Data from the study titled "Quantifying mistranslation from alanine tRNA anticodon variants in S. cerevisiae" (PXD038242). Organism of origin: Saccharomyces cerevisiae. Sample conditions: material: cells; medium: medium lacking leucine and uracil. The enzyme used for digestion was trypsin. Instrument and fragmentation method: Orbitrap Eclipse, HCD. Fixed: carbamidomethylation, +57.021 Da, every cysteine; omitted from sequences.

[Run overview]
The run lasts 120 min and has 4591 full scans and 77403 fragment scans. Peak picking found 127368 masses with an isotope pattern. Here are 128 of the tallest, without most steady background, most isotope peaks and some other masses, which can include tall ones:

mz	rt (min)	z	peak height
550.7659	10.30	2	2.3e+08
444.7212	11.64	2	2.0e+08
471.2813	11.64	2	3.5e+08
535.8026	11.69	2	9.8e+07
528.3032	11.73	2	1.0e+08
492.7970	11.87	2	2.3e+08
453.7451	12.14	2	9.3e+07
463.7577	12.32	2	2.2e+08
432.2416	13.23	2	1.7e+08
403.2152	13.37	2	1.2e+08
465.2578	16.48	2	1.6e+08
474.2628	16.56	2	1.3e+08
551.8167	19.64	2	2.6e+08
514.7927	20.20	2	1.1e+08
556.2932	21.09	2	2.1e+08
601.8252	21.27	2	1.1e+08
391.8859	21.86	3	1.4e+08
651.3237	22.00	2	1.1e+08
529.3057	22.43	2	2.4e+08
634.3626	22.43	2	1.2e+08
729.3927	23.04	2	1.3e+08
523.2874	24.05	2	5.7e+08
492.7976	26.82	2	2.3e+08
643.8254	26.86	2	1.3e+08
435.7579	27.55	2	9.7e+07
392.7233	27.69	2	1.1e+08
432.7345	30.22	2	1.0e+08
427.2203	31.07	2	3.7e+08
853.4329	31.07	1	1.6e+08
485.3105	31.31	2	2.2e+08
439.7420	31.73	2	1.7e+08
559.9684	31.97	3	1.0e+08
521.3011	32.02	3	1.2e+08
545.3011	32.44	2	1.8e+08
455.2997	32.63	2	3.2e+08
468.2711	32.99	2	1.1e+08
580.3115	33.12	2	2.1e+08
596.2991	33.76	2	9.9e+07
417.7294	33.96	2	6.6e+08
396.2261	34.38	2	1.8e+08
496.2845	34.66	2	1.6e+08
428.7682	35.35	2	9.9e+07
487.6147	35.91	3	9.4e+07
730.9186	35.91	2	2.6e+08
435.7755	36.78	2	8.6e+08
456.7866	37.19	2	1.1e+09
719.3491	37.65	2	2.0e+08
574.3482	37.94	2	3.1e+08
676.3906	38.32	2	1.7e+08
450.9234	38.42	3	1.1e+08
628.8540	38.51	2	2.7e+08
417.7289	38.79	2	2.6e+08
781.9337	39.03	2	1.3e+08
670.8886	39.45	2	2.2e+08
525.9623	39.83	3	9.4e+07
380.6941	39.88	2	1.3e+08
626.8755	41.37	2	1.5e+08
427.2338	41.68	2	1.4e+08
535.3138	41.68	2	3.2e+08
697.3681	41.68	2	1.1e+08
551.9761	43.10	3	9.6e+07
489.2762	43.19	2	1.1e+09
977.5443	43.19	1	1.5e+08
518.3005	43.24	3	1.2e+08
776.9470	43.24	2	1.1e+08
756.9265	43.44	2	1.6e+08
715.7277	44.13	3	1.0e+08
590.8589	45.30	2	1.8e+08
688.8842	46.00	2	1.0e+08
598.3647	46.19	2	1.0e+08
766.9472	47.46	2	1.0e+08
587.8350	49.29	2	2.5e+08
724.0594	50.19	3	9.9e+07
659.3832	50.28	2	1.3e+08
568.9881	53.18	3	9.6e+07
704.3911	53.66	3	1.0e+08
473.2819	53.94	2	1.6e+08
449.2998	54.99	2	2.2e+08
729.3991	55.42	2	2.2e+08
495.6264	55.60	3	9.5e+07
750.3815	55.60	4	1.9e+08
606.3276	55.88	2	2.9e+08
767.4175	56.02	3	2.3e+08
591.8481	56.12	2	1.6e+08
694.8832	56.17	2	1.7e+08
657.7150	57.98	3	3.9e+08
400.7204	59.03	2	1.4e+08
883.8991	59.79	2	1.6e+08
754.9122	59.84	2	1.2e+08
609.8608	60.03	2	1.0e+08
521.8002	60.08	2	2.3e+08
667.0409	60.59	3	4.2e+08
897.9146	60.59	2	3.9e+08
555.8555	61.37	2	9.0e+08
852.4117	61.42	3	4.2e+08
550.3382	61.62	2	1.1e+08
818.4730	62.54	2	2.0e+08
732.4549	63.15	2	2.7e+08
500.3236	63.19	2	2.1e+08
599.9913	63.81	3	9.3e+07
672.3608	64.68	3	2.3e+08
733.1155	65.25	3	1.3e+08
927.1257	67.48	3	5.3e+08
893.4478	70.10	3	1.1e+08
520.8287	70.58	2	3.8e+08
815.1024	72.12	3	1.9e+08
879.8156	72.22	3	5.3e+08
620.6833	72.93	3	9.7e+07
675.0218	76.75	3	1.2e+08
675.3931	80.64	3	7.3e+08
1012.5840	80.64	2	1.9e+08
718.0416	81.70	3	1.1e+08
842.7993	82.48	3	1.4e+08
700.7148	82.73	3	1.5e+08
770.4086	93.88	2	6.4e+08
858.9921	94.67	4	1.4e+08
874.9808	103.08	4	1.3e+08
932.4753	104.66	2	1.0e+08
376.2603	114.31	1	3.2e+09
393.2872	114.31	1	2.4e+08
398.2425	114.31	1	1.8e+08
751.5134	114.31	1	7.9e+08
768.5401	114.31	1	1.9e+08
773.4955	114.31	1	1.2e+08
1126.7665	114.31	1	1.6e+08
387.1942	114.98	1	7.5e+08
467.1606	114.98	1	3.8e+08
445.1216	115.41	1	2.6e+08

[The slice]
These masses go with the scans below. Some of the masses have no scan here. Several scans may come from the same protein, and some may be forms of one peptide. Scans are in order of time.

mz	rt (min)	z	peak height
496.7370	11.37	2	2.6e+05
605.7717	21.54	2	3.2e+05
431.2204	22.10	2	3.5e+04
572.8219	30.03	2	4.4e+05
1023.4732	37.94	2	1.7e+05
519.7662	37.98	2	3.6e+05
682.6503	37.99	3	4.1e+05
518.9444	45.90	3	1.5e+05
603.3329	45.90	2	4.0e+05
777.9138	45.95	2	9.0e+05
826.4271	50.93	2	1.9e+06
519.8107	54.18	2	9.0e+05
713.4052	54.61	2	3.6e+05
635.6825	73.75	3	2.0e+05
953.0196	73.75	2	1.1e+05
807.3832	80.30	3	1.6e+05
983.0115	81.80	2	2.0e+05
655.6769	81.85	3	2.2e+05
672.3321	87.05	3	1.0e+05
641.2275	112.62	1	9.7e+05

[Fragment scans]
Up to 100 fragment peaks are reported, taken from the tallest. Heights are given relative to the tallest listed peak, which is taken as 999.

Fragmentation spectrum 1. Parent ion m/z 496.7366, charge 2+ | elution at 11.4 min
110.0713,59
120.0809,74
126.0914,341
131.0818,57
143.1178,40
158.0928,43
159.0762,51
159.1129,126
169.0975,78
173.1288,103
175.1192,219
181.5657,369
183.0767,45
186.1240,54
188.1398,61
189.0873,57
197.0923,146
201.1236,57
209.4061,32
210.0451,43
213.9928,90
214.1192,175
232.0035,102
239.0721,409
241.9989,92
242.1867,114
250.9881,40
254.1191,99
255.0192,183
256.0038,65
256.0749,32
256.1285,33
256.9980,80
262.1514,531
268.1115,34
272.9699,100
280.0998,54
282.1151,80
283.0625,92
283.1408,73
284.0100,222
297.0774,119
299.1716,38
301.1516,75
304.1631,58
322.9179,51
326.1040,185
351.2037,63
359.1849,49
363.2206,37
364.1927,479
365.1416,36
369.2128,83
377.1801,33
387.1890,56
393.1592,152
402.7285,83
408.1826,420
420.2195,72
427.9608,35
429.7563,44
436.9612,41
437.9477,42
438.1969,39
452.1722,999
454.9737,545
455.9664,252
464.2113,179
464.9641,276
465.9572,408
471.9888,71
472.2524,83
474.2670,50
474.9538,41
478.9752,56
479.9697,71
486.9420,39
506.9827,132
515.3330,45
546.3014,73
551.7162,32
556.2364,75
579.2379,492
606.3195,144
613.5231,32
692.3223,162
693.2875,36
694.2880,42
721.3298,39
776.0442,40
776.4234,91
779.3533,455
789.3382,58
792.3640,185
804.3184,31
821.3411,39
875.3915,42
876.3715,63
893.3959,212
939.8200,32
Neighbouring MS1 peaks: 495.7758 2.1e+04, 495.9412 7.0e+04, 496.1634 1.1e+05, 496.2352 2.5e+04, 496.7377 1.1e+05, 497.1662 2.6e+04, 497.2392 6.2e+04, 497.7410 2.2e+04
Possible identities:
1. VNSIDSDSR - 99%
Source protein: Protein SYG1 (SYG1, P40528)
Peak annotations: y2 at 262.1514, y5 at 579.2379, y7 at 779.3533, y1 at 175.1192, y8 at 893.3959, y4 at 464.2113, b2 at 214.1192, y6 at 692.3223, b2-NH3 at 197.0923, b3 at 301.1516, b3-H2O at 283.1408, y8-NH3 at 876.3715, a2 at 186.1240, y1-NH3 at 158.0928, y8-H2O at 875.3915, y8-H2O(2+) at 438.1969, y3 at 377.1801

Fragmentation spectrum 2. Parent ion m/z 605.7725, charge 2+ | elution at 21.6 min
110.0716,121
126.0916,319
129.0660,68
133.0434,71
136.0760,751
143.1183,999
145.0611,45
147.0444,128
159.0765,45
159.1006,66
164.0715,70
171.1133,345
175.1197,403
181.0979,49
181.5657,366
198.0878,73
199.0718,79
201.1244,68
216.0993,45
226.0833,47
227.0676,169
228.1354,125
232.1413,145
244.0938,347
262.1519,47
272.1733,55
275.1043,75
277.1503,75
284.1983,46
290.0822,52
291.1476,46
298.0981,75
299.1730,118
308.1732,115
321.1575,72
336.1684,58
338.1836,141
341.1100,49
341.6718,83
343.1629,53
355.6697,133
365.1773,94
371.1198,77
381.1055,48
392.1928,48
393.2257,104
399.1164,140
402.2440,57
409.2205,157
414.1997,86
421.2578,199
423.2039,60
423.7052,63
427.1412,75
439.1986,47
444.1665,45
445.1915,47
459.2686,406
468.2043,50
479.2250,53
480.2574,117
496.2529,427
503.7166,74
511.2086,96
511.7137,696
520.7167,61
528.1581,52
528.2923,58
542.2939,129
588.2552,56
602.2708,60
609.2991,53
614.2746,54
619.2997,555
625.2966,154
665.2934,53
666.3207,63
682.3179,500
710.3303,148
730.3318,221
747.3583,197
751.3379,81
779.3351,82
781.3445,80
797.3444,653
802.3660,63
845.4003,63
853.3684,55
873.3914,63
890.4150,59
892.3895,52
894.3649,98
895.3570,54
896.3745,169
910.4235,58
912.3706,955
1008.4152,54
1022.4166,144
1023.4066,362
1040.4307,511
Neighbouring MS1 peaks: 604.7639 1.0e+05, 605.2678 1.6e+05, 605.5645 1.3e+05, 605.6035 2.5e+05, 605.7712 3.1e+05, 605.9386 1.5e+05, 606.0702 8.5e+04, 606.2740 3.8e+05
Possible identities: unassigned

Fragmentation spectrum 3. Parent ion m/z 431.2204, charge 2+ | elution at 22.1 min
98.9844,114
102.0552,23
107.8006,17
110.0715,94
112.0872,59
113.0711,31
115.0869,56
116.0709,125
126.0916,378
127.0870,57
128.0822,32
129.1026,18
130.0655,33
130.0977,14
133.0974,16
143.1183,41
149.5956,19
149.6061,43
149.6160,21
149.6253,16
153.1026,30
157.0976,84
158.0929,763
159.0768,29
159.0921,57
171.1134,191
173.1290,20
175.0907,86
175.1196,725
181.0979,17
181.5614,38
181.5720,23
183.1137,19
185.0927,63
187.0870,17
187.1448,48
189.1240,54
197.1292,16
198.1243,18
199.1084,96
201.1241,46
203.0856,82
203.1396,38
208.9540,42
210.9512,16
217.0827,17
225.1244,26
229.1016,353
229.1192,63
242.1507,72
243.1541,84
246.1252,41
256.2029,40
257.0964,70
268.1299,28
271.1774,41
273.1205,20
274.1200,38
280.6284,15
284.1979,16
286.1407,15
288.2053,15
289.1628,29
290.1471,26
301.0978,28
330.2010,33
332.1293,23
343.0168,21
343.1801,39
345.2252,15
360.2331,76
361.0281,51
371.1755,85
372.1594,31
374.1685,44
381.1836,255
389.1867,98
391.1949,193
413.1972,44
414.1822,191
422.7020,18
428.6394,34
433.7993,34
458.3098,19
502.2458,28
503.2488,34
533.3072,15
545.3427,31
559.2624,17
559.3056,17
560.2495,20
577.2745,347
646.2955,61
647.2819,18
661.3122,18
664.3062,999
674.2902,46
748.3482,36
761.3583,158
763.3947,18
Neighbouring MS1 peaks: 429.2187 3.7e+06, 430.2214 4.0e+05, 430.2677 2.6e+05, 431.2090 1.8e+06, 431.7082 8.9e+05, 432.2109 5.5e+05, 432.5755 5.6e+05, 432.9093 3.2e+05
Possible identities:
1. LSEDELR - 25%
Source protein: Structural maintenance of chromosomes protein 4 (SMC4, Q12267), if the peptide is right
Peak annotations: y1-NH3 at 158.0929, y1 at 175.1196, imm R-NH3 at 112.0872, b2 at 201.1241, y2-NH3 at 271.1774, y6 at 748.3482, imm E at 102.0552, a2 at 173.1290, b2-H2O at 183.1137, y5 at 661.3122, prec-NH3(2+) at 422.7020, y2 at 288.2053

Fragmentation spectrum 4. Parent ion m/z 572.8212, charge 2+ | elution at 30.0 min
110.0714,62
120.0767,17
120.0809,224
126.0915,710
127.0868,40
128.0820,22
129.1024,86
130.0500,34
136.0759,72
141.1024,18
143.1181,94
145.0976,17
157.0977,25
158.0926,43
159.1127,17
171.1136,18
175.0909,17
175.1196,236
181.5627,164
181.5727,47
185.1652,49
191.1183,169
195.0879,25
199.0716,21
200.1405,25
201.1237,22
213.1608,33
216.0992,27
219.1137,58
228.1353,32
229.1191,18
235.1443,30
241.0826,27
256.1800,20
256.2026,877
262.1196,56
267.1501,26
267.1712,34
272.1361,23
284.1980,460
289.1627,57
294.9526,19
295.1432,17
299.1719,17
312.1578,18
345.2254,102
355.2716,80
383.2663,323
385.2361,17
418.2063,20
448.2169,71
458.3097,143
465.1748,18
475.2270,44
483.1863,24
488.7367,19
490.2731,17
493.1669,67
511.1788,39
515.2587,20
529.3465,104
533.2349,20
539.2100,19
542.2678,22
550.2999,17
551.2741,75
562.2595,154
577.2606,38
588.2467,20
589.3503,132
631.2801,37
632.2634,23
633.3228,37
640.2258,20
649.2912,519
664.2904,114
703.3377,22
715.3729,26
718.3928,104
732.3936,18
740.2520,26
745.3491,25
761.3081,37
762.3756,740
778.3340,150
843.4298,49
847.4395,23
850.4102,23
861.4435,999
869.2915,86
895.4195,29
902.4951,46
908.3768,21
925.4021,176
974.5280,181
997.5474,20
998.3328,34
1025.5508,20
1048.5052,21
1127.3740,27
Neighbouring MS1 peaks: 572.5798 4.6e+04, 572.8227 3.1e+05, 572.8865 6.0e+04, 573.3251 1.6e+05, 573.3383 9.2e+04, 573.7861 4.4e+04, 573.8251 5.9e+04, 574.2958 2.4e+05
Possible identities:
1. K[Acetyl]LVLSSGENR - 99%
Source protein: Structural maintenance of chromosomes protein 4 (SMC4, Q12267)
Peak annotations: y8 at 861.4435, a2 at 256.2026, y7 at 762.3756, imm K(ac)-NH3 at 126.0915, y6 at 649.2912, b2 at 284.1980, b3 at 383.2663, y1 at 175.1196, y9 at 974.5280, y5 at 562.2595, a1 at 143.1181, a3 at 355.2716, y2 at 289.1627, y8-H2O at 843.4298, int LV-CO at 185.1652, y4 at 475.2270, y1-NH3 at 158.0926, y6-H2O at 631.2801, b2-NH3 at 267.1712, int LV at 213.1608, y7-NH3 at 745.3491, y2-NH3 at 272.1361, y6-NH3 at 632.2634, int LS at 201.1237, y3 at 418.2063

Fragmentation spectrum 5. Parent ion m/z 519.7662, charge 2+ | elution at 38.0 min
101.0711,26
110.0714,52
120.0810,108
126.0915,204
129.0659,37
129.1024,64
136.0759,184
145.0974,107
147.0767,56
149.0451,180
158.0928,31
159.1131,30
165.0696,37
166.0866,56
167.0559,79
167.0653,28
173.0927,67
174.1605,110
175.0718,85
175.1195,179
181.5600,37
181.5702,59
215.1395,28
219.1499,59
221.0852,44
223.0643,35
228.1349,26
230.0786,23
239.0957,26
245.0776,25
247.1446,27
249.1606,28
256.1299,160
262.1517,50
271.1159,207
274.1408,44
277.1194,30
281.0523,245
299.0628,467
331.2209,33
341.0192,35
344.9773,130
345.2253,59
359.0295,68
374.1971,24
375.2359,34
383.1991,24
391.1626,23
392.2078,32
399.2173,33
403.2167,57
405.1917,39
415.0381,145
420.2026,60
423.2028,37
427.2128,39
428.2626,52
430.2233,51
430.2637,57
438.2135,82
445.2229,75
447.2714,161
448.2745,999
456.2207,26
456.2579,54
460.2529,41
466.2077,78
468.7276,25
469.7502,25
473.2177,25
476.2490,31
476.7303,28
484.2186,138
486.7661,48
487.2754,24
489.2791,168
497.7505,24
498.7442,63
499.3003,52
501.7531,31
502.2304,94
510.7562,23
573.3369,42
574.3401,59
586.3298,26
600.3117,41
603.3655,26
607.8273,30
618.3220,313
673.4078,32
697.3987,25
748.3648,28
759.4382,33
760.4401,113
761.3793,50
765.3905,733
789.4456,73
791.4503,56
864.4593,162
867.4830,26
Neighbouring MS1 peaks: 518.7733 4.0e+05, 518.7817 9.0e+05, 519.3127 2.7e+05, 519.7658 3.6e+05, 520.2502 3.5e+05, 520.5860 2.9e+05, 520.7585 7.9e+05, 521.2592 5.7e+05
Possible identities:
1. SSVFENISR - 99%
Source protein: Protein SYG1 (SYG1, P40528)
Peak annotations: y6 at 765.3905, y5 at 618.3220, y1 at 175.1195, y4 at 489.2791, y7 at 864.4593, b3-H2O at 256.1299, imm F at 120.0810, b2 at 175.0718, a2 at 147.0767, y2 at 262.1517, b3 at 274.1408, y5-H2O at 600.3117, y3 at 375.2359, y8(2+) at 476.2490, y1-NH3 at 158.0928, y6-NH3 at 748.3648, y6(2+) at 383.1991, y6-H2O(2+) at 374.1971, int FEN at 391.1626, prec-H2O(2+) at 510.7562

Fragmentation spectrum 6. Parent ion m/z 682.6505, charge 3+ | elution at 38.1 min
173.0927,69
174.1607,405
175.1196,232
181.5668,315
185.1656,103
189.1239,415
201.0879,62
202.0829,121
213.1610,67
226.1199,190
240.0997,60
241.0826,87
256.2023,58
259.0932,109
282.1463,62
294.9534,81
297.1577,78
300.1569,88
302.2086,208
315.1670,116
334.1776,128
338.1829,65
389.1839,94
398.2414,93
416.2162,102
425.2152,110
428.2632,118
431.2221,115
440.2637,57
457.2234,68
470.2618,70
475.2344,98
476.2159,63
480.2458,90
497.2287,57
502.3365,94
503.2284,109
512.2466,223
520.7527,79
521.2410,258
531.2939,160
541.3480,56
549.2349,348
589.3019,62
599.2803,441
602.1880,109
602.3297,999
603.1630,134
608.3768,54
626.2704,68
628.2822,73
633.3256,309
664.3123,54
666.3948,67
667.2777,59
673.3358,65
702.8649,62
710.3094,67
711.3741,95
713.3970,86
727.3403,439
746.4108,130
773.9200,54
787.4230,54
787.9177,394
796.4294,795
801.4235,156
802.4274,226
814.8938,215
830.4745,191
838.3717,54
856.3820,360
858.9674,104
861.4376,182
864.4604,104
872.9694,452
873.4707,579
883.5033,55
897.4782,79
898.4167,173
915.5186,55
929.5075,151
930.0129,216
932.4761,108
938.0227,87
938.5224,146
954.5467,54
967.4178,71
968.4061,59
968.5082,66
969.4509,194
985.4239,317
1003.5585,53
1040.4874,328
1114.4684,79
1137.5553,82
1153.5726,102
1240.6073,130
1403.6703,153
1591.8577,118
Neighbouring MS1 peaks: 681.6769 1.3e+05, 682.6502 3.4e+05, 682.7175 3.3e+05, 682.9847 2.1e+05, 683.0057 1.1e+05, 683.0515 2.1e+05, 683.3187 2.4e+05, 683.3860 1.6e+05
Possible identities:
1. YK[Acetyl]EK[Acetyl]LDAEEEQSSSYR - 85%
Source protein: Protein SYG1 (SYG1, P40528)
Peak annotations: y5 at 599.2803, y6 at 727.3403, y7 at 856.3820, y8 at 985.4239, b4 at 633.3256, y1 at 175.1196, y4 at 512.2466, b6 at 861.4376, b5 at 746.4108, b2 at 334.1776, b6(2+) at 431.2221, y3 at 425.2152, b7 at 932.4761, int LDA at 300.1569, y9 at 1114.4684, y8-H2O at 967.4178, int K[Acetyl]EK[Acetyl] at 470.2618, y6-NH3 at 710.3094, y2 at 338.1829, y8-NH3 at 968.4061, y7-H2O at 838.3717

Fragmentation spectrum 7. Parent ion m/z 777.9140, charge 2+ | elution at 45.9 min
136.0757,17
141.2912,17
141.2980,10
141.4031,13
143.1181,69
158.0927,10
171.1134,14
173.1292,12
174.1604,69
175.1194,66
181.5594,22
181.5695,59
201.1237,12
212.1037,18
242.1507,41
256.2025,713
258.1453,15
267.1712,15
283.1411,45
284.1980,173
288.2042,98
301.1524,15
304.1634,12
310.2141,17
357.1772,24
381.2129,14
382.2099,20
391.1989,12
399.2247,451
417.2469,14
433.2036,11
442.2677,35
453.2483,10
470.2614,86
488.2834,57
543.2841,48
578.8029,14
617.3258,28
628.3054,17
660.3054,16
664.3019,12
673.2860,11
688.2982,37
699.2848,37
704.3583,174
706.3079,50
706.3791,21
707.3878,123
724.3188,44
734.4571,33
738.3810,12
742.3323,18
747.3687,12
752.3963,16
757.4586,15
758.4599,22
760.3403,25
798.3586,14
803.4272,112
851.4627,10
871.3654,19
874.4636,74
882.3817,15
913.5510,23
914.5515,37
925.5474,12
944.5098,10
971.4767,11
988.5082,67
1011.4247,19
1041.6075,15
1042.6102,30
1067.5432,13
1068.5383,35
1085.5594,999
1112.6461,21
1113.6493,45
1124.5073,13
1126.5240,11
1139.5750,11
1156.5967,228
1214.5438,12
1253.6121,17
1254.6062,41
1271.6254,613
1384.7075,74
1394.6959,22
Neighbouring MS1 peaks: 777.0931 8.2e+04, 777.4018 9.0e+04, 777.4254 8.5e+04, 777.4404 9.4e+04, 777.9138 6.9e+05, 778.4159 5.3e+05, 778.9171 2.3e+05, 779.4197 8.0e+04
Possible identities:
1. K[Acetyl]IDAPNAVSEAELR - 99%
Source protein: Small COPII coat GTPase SAR1 (SAR1, P20606)
Peak annotations: y10 at 1085.5594, a2 at 256.2025, y12 at 1271.6254, b3 at 399.2247, y11 at 1156.5967, y6 at 704.3583, b2 at 284.1980, y7 at 803.4272, y2 at 288.2042, b4 at 470.2614, y8 at 874.4636, y13 at 1384.7075, a1 at 143.1181, y9 at 988.5082, y1 at 175.1194, y4 at 488.2834, y10(2+) at 543.2841, int APN at 283.1411, y12-NH3 at 1254.6062, y10-NH3 at 1068.5383, a4 at 442.2677, y5 at 617.3258, int PNAV at 382.2099, int PN at 212.1037, y12-H2O at 1253.6121, b7 at 752.3963, int AVS at 258.1453, b2-NH3 at 267.1712, b3-H2O at 381.2129, y3 at 417.2469, y11(2+) at 578.8029, int AV at 171.1134, b10 at 1067.5432, y9-NH3 at 971.4767, y11-NH3 at 1139.5750, y1-NH3 at 158.0927, b8 at 851.4627

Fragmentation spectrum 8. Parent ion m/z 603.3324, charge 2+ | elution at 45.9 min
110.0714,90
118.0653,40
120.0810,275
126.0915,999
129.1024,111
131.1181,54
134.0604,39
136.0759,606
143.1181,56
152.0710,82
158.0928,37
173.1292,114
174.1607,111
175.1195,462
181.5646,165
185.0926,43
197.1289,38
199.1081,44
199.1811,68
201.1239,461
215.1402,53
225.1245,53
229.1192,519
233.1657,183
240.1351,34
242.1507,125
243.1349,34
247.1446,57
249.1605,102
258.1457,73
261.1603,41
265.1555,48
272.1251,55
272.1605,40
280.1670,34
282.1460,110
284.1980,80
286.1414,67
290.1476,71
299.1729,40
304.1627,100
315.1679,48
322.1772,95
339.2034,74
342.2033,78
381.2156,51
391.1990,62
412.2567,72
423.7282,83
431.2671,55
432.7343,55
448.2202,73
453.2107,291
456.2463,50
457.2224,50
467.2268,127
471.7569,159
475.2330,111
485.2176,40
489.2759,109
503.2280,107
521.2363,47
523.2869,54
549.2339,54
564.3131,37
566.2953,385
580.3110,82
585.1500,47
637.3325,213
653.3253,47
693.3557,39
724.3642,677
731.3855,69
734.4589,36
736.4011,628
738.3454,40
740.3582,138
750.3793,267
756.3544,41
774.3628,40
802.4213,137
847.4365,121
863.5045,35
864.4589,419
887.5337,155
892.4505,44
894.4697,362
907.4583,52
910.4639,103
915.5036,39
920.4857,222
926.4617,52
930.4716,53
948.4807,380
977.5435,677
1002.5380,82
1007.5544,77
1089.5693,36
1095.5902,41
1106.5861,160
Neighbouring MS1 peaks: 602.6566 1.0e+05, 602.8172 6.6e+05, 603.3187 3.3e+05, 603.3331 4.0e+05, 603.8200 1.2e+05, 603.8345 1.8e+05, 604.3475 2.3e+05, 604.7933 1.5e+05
Possible identities:
1. VELQK[Acetyl]IYDR - 99%
Source protein: Structural maintenance of chromosomes protein 4 (SMC4, Q12267)
Peak annotations: imm K(ac)-NH3 at 126.0915, y7 at 977.5435, y5 at 736.4011, imm Y at 136.0759, b2 at 229.1192, y1 at 175.1195, a2 at 201.1239, y6 at 864.4589, y4 at 566.2953, y3 at 453.2107, y8 at 1106.5861, y6-NH3 at 847.4365, y7(2+) at 489.2759, y6-H2O(2+) at 423.7282, b3 at 342.2033, int LQK[Acetyl] at 412.2567, y2 at 290.1476, imm K(ac) at 143.1181, y6(2+) at 432.7343, y1-NH3 at 158.0928, y8-NH3 at 1089.5693

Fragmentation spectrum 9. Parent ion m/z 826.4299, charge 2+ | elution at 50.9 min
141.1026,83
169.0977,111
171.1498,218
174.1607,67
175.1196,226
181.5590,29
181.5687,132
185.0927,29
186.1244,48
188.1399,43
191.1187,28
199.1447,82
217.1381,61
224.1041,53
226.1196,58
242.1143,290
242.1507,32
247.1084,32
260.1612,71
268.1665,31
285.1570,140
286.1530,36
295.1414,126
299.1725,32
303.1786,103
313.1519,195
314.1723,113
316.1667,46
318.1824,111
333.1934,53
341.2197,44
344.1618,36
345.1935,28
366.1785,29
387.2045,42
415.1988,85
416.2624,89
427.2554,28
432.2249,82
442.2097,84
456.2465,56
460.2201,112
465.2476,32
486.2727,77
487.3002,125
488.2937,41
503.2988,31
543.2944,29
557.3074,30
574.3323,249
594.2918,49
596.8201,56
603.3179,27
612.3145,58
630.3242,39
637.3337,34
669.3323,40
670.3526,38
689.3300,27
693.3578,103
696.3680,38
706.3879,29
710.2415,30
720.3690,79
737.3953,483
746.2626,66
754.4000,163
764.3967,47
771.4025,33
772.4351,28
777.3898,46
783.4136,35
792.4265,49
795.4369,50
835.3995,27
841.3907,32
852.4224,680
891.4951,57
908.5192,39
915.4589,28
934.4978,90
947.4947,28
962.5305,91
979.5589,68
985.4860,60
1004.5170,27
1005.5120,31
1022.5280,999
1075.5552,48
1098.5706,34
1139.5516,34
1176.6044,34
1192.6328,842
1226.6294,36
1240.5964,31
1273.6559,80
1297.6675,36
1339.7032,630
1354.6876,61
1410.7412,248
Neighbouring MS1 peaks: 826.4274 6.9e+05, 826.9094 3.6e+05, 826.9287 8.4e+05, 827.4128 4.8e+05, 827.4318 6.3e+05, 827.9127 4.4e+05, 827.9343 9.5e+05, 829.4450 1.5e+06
Possible identities:
1. SGPAFK[Acetyl]K[Acetyl]DYSALQR - 90%
Source protein: Protein SYG1 (SYG1, P40528)
Peak annotations: y8 at 1022.5280, y9 at 1192.6328, y7 at 852.4224, y10 at 1339.7032, y6 at 737.3953, b3 at 242.1143, y5 at 574.3323, y11 at 1410.7412, y1 at 175.1196, b4 at 313.1519, y12(2+) at 754.4000, a4 at 285.1570, b4-H2O at 295.1414, y4 at 487.3002, b5 at 460.2201, int FK[Acetyl] at 318.1824, int PA at 169.0977, y2 at 303.1786, y3 at 416.2624, b5-H2O at 442.2097, int PA-CO at 141.1026, a5 at 432.2249, y6-NH3 at 720.3690, int PAFK[Acetyl] at 486.2727, int GPA at 226.1196, b6-H2O at 612.3145, int K[Acetyl]K[Acetyl]D at 456.2465, y9(2+) at 596.8201, b3-H2O at 224.1041, int PAF at 316.1667, int K[Acetyl]K[Acetyl] at 341.2197, b6 at 630.3242, y10(2+) at 670.3526, y2-NH3 at 286.1530, int PAFK[Acetyl]K[Acetyl]D at 771.4025, int LQ at 242.1507, y8-H2O isotope at 1005.5120, y5-NH3 at 557.3074, b8 at 915.4589, y7-NH3 at 835.3995, y8-H2O at 1004.5170, int FK[Acetyl]K[Acetyl]D at 603.3179

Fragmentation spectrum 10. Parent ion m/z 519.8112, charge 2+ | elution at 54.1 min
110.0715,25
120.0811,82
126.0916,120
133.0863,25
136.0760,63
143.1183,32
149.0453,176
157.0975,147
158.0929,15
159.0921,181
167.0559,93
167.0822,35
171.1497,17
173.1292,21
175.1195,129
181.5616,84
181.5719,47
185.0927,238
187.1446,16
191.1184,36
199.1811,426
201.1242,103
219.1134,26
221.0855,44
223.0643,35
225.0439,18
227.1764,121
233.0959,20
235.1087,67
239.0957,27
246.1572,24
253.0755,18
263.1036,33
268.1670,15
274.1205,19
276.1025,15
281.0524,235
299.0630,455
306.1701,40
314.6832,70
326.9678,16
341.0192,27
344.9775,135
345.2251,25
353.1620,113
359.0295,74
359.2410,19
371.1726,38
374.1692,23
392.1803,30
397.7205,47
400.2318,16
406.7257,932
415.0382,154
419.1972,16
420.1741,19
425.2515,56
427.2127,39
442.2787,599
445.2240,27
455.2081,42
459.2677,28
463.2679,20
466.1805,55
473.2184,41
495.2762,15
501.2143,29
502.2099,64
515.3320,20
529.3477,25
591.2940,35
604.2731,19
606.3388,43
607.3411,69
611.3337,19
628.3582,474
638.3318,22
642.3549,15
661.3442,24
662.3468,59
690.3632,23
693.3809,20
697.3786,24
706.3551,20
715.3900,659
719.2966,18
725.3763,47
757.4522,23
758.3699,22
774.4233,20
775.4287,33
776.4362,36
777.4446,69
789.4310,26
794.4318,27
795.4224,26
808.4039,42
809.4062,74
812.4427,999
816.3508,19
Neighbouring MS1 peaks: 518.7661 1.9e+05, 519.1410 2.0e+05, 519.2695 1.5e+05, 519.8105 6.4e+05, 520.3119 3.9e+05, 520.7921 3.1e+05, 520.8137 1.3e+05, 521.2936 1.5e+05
Possible identities:
1. LLPSWPK[Acetyl]R - 99%
Source protein: Protein SYG1 (SYG1, P40528)
Peak annotations: y6 at 812.4427, y6(2+) at 406.7257, y5 at 715.3900, y3 at 442.2787, y4 at 628.3582, a2 at 199.1811, int PS at 185.0927, imm W at 159.0921, int PS-CO at 157.0975, y1 at 175.1195, b2 at 227.1764, imm K(ac)-NH3 at 126.0916, int PSW-H2O at 353.1620, y4(2+) at 314.6832, y3-NH3 at 425.2515, y6-H2O(2+) at 397.7205, y4-NH3(2+) at 306.1701, int PSW at 371.1726, int PS-H2O at 167.0822, imm K(ac) at 143.1183, y6-H2O at 794.4318, y6-NH3 at 795.4224, y2 at 345.2251, y5-H2O at 697.3786, int PSWPK[Acetyl] at 638.3318, y7(2+) at 463.2679, y4-NH3 at 611.3337, int SW at 274.1205, y1-NH3 at 158.0929, int PK[Acetyl] at 268.1670

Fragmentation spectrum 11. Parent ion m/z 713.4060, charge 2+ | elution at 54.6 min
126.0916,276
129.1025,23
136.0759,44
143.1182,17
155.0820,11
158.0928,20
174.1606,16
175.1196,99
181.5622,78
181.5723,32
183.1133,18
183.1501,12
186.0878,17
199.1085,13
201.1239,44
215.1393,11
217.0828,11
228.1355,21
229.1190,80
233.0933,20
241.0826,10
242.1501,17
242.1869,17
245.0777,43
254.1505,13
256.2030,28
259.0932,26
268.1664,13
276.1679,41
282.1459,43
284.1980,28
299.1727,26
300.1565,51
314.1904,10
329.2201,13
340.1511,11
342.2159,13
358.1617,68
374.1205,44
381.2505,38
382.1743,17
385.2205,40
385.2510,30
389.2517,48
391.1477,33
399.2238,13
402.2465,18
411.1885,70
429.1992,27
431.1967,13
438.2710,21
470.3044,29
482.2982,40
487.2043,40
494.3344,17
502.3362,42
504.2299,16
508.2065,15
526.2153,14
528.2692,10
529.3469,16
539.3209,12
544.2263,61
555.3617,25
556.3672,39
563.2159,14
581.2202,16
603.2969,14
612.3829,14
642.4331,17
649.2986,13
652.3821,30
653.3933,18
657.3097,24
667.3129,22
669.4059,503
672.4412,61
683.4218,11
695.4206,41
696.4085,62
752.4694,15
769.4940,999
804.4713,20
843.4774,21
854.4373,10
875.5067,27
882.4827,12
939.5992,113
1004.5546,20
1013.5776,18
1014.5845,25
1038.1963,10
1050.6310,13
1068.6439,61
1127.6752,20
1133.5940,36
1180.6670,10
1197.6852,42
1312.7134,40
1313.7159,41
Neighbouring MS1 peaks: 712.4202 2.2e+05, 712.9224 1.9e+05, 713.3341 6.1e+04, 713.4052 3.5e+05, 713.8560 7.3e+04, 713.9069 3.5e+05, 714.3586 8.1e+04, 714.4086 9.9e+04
Possible identities:
1. IDEEK[Acetyl]PGLIITR - 99%
Source protein: Structural maintenance of chromosomes protein 4 (SMC4, Q12267)
Peak annotations: y7 at 769.4940, imm K(ac)-NH3 at 126.0916, y8 at 939.5992, y1 at 175.1196, b2 at 229.1190, int EEK[Acetyl]-H2O at 411.1885, b3 at 358.1617, int DEEK[Acetyl] at 544.2263, y9 at 1068.6439, y6 at 672.4412, int EK[Acetyl] at 300.1565, y3 at 389.2517, int DEE at 374.1205, a2 at 201.1239, int EK[Acetyl]-H2O at 282.1459, int DE at 245.0777, y4 at 502.3362, y10 at 1197.6852, y2 at 276.1679, y11 isotope at 1313.7159, y11 at 1312.7134, b4 at 487.2043, int PGLI at 381.2505, y7(2+) at 385.2510, y8(2+) at 470.3044, int GLI at 284.1980, int EEK[Acetyl] at 429.1992, int EE at 259.0932, b5 at 657.3097, int K[Acetyl]PGL at 438.2710, y1-NH3 at 158.0928, imm K(ac) at 143.1182, int PGLII at 494.3344, y7-NH3 at 752.4694, y9-H2O at 1050.6310, int K[Acetyl]P at 268.1664, int PG at 155.0820, int DE-CO at 217.0828, b3-H2O at 340.1511, int IT at 215.1393, y10-NH3 at 1180.6670, int EE-H2O at 241.0826

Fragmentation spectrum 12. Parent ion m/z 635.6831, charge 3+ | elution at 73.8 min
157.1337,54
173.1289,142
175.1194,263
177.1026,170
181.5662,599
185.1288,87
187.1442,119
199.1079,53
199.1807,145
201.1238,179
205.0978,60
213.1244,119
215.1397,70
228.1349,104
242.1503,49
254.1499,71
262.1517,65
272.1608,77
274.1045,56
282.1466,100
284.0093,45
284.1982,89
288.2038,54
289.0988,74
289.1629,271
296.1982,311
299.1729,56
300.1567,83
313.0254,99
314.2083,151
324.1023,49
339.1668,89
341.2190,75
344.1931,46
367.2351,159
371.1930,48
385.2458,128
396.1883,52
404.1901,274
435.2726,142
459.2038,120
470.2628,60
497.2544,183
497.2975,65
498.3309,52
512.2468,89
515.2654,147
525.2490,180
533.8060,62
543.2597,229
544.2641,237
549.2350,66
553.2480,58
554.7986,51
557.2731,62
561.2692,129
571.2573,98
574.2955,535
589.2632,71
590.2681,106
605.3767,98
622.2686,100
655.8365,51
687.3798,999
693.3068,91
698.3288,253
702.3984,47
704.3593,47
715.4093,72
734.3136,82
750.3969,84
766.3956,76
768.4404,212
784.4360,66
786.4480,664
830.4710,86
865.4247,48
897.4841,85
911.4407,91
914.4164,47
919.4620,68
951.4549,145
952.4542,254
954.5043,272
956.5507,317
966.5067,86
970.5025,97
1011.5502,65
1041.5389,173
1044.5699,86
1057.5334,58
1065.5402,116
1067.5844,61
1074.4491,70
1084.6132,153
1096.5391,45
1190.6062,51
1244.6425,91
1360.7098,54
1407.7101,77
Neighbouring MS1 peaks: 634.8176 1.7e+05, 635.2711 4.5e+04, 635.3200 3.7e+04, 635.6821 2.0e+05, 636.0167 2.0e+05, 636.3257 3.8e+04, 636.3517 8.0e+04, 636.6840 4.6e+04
Possible identities:
1. LSLLAYCQK[Acetyl]VLK[Acetyl]DNR - 90%
Source protein: Protein SYG1 (SYG1, P40528)
Peak annotations: y5 at 687.3798, y6 at 786.4480, y4 at 574.2955, y7 at 956.5507, b3-H2O at 296.1982, y3 at 404.1901, y2 at 289.1629, y1 at 175.1194, y6-H2O at 768.4404, b2 at 201.1238, y8 at 1084.6132, b3 at 314.2083, a2 at 173.1289, int SLLA at 385.2458, int CQK[Acetyl] at 459.2038, int YCQK[Acetyl] at 622.2686, y9 at 1244.6425, y10 at 1407.7101, y4-NH3 at 557.2731, y8-H2O(2+) at 533.8060, y8-NH3 at 1067.5844, y7-NH3(2+) at 470.2628, b5 at 498.3309, y10(2+) at 704.3593, y5(2+) at 344.1931

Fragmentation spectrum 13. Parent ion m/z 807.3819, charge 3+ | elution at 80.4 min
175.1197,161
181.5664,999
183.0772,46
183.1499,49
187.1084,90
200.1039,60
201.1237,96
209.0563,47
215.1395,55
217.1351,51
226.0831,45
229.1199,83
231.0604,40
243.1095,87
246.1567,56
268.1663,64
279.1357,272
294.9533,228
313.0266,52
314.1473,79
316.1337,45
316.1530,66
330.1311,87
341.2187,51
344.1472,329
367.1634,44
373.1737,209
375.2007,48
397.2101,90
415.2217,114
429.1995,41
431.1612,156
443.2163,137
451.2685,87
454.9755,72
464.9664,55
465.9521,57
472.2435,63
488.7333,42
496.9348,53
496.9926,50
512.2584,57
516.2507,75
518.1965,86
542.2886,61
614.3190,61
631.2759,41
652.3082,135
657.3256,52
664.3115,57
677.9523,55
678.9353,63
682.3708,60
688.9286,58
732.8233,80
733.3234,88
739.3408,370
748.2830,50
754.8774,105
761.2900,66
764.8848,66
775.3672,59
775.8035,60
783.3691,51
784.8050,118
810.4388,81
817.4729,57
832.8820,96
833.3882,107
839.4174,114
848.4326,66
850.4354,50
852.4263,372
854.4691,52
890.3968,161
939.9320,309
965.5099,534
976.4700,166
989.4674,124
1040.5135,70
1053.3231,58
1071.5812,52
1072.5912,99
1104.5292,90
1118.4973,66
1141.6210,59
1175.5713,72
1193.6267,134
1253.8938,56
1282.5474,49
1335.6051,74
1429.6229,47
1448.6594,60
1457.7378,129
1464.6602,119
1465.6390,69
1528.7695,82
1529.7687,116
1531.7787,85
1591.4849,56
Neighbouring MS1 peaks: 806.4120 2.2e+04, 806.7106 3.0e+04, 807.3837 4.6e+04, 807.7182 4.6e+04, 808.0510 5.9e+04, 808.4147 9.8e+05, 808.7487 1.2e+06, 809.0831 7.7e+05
Possible identities:
1. LDDVVVDTVECAQHCIDYLR - 99%
Source protein: Structural maintenance of chromosomes protein 4 (SMC4, Q12267)
Peak annotations: b3 at 344.1472, y15(2+) at 939.9320, y7 at 976.4700, y1 at 175.1197, y14(2+) at 890.3968, b4 at 443.2163, y16(2+) at 989.4674, y11 at 1464.6602, a4 at 415.2217, y6 at 839.4174, y13(2+) isotope at 833.3882, y13(2+) at 832.8820, a2 at 201.1237, y8 at 1104.5292, y11(2+) isotope at 733.3234, y3 at 451.2685, int DDV at 330.1311, b2 at 229.1199, y11(2+) at 732.8233, y10 at 1335.6051, y9 at 1175.5713, a3 at 316.1530, b5 at 542.2886, y7(2+) at 488.7333, int DDVV at 429.1995

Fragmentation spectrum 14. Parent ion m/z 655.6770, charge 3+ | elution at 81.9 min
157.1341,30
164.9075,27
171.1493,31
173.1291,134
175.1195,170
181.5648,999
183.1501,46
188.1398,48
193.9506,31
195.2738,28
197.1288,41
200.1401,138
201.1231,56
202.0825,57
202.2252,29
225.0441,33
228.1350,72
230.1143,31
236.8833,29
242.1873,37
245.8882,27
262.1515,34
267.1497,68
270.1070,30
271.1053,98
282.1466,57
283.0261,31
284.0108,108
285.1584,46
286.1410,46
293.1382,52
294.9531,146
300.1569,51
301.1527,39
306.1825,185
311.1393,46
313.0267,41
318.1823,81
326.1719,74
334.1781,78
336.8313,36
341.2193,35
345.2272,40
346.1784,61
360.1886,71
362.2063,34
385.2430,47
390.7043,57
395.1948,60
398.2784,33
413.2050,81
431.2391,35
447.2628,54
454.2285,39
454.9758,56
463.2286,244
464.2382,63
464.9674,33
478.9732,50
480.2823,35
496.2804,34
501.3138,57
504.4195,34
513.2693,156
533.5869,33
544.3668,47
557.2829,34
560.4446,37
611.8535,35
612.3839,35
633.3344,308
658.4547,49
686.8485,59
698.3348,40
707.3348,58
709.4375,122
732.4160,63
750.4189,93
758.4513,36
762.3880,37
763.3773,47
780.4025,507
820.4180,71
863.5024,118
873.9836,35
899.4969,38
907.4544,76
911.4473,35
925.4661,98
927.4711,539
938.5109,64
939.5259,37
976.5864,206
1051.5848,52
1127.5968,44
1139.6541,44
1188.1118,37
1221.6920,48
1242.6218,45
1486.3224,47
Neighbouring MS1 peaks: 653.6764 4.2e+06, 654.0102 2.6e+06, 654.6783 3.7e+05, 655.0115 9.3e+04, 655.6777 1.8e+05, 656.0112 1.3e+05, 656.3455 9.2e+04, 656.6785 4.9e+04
Possible identities:
1. NLDK[Acetyl]PLDSIFFK[Acetyl]NSSR - 90%
Source protein: Glycerophosphocholine acyltransferase 1 (GPC1, P48236)
Peak annotations: y7 at 927.4711, y6 at 780.4025, y5 at 633.3344, y4 at 463.2286, y1 at 175.1195, b4 at 513.2693, a2 at 200.1401, b8 at 925.4661, int PLDS at 413.2050, b8-H2O at 907.4544, int PLD at 326.1719, b2 at 228.1350, b7-H2O at 820.4180, y7(2+) at 464.2382, y6(2+) at 390.7043, y6-NH3 at 763.3773, y10 at 1242.6218, y9 at 1127.5968, b8-H2O(2+) at 454.2285, y6-H2O at 762.3880, y2 at 262.1515, b6(2+) at 362.2063, int LDK[Acetyl]P at 496.2804

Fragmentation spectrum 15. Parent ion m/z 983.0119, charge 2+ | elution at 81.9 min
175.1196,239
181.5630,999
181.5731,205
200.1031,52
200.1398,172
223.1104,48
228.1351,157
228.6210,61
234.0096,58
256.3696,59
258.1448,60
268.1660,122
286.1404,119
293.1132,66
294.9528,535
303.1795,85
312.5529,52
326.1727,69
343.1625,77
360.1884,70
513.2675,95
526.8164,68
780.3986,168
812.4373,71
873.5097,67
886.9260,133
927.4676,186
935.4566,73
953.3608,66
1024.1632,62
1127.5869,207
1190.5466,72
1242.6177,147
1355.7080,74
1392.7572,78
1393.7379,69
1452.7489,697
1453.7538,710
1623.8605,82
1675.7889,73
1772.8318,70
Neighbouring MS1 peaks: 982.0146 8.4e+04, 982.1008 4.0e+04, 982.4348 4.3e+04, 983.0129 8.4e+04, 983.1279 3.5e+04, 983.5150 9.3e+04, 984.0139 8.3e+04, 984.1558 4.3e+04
Same neutral mass as scan 14, in a different charge state and at about the same time. Recurring here: scan 14's b2, b4, y1, y6, y7, y9 and y10.
Possible identities:
1. NLDK[Acetyl]PLDSIFFK[Acetyl]NSSR - 90%
Source protein: Glycerophosphocholine acyltransferase 1 (GPC1, P48236)
Peak annotations: y12 isotope at 1453.7538, y12 at 1452.7489, y1 at 175.1196, y9 at 1127.5869, y7 at 927.4676, a2 at 200.1398, y6 at 780.3986, b2 at 228.1351, y10 at 1242.6177, b4 at 513.2675, b3 at 343.1625, y11 at 1355.7080, int PLD at 326.1727

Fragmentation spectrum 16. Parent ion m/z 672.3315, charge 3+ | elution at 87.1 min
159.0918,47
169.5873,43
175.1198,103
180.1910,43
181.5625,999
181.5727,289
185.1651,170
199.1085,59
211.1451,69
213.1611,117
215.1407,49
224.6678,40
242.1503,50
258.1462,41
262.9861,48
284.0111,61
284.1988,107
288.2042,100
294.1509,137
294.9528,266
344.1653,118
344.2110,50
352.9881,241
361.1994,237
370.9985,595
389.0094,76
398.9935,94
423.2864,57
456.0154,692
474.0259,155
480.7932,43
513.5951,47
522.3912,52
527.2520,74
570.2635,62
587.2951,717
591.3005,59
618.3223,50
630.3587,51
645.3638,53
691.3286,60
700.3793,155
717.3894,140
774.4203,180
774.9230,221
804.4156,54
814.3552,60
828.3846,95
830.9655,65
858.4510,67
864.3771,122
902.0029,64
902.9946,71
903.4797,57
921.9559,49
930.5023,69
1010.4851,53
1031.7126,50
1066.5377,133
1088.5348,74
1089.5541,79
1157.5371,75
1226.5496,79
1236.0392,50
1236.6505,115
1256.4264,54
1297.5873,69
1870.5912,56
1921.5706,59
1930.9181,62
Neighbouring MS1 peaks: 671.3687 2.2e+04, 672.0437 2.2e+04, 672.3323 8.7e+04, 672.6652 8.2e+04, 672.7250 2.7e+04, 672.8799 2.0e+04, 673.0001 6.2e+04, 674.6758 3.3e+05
Possible identities:
1. [Acetyl]-MK[Acetyl]FADHLTESAIPEWR - 95%
Source protein: Protein SYG1 (SYG1, P40528)
Peak annotations: y4 at 587.2951, y2 at 361.1994, y5 at 700.3793, y4(2+) at 294.1509, b2 at 344.1653, y1 at 175.1198, b10-H2O at 1226.5496, b9 at 1157.5371, y9 at 1088.5348, b11-H2O at 1297.5873, y7 at 858.4510, y4-NH3 at 570.2635, b6 at 814.3552, b8-H2O at 1010.4851, imm W at 159.0918

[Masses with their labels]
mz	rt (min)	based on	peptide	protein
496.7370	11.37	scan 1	VNSIDSDSR	SYG1
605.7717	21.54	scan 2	unlabelled	-
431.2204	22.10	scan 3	LSEDELR (only a guess)	SMC4, if the peptide is right
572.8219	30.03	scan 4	K[Acetyl]LVLSSGENR	SMC4
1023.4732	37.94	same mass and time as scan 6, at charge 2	YK[Acetyl]EK[Acetyl]LDAEEEQSSSYR	SYG1
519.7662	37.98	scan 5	SSVFENISR	SYG1
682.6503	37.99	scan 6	YK[Acetyl]EK[Acetyl]LDAEEEQSSSYR	SYG1
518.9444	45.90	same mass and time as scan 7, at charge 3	K[Acetyl]IDAPNAVSEAELR	SAR1
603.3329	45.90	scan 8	VELQK[Acetyl]IYDR	SMC4
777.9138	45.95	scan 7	K[Acetyl]IDAPNAVSEAELR	SAR1
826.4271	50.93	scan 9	SGPAFK[Acetyl]K[Acetyl]DYSALQR	SYG1
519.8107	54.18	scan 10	LLPSWPK[Acetyl]R	SYG1
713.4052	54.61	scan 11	IDEEK[Acetyl]PGLIITR	SMC4
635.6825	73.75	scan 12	LSLLAYCQK[Acetyl]VLK[Acetyl]DNR	SYG1
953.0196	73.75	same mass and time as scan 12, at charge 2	LSLLAYCQK[Acetyl]VLK[Acetyl]DNR	SYG1
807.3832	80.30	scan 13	LDDVVVDTVECAQHCIDYLR	SMC4
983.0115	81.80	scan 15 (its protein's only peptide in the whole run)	NLDK[Acetyl]PLDSIFFK[Acetyl]NSSR	GPC1 (rests on one peptide)
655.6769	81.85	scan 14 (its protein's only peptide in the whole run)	NLDK[Acetyl]PLDSIFFK[Acetyl]NSSR	GPC1 (rests on one peptide)
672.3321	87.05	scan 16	[Acetyl]-MK[Acetyl]FADHLTESAIPEWR	SYG1
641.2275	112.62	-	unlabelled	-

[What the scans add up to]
- Scans 1, 5, 6, 9, 10, 12 and 16: 7 peptides of Protein SYG1 (SYG1, P40528). These scans cover residues 1-16, 32-47, 76-89, 170-178, 196-218 and 859-867 of its 902 residues.
- Scans 4, 8, 11 and 13: 4 peptides of Structural maintenance of chromosomes protein 4 (SMC4, Q12267). These scans cover residues 63-72, 135-143, 249-260 and 713-732 of its 1418 residues. Scan 3 may belong here too.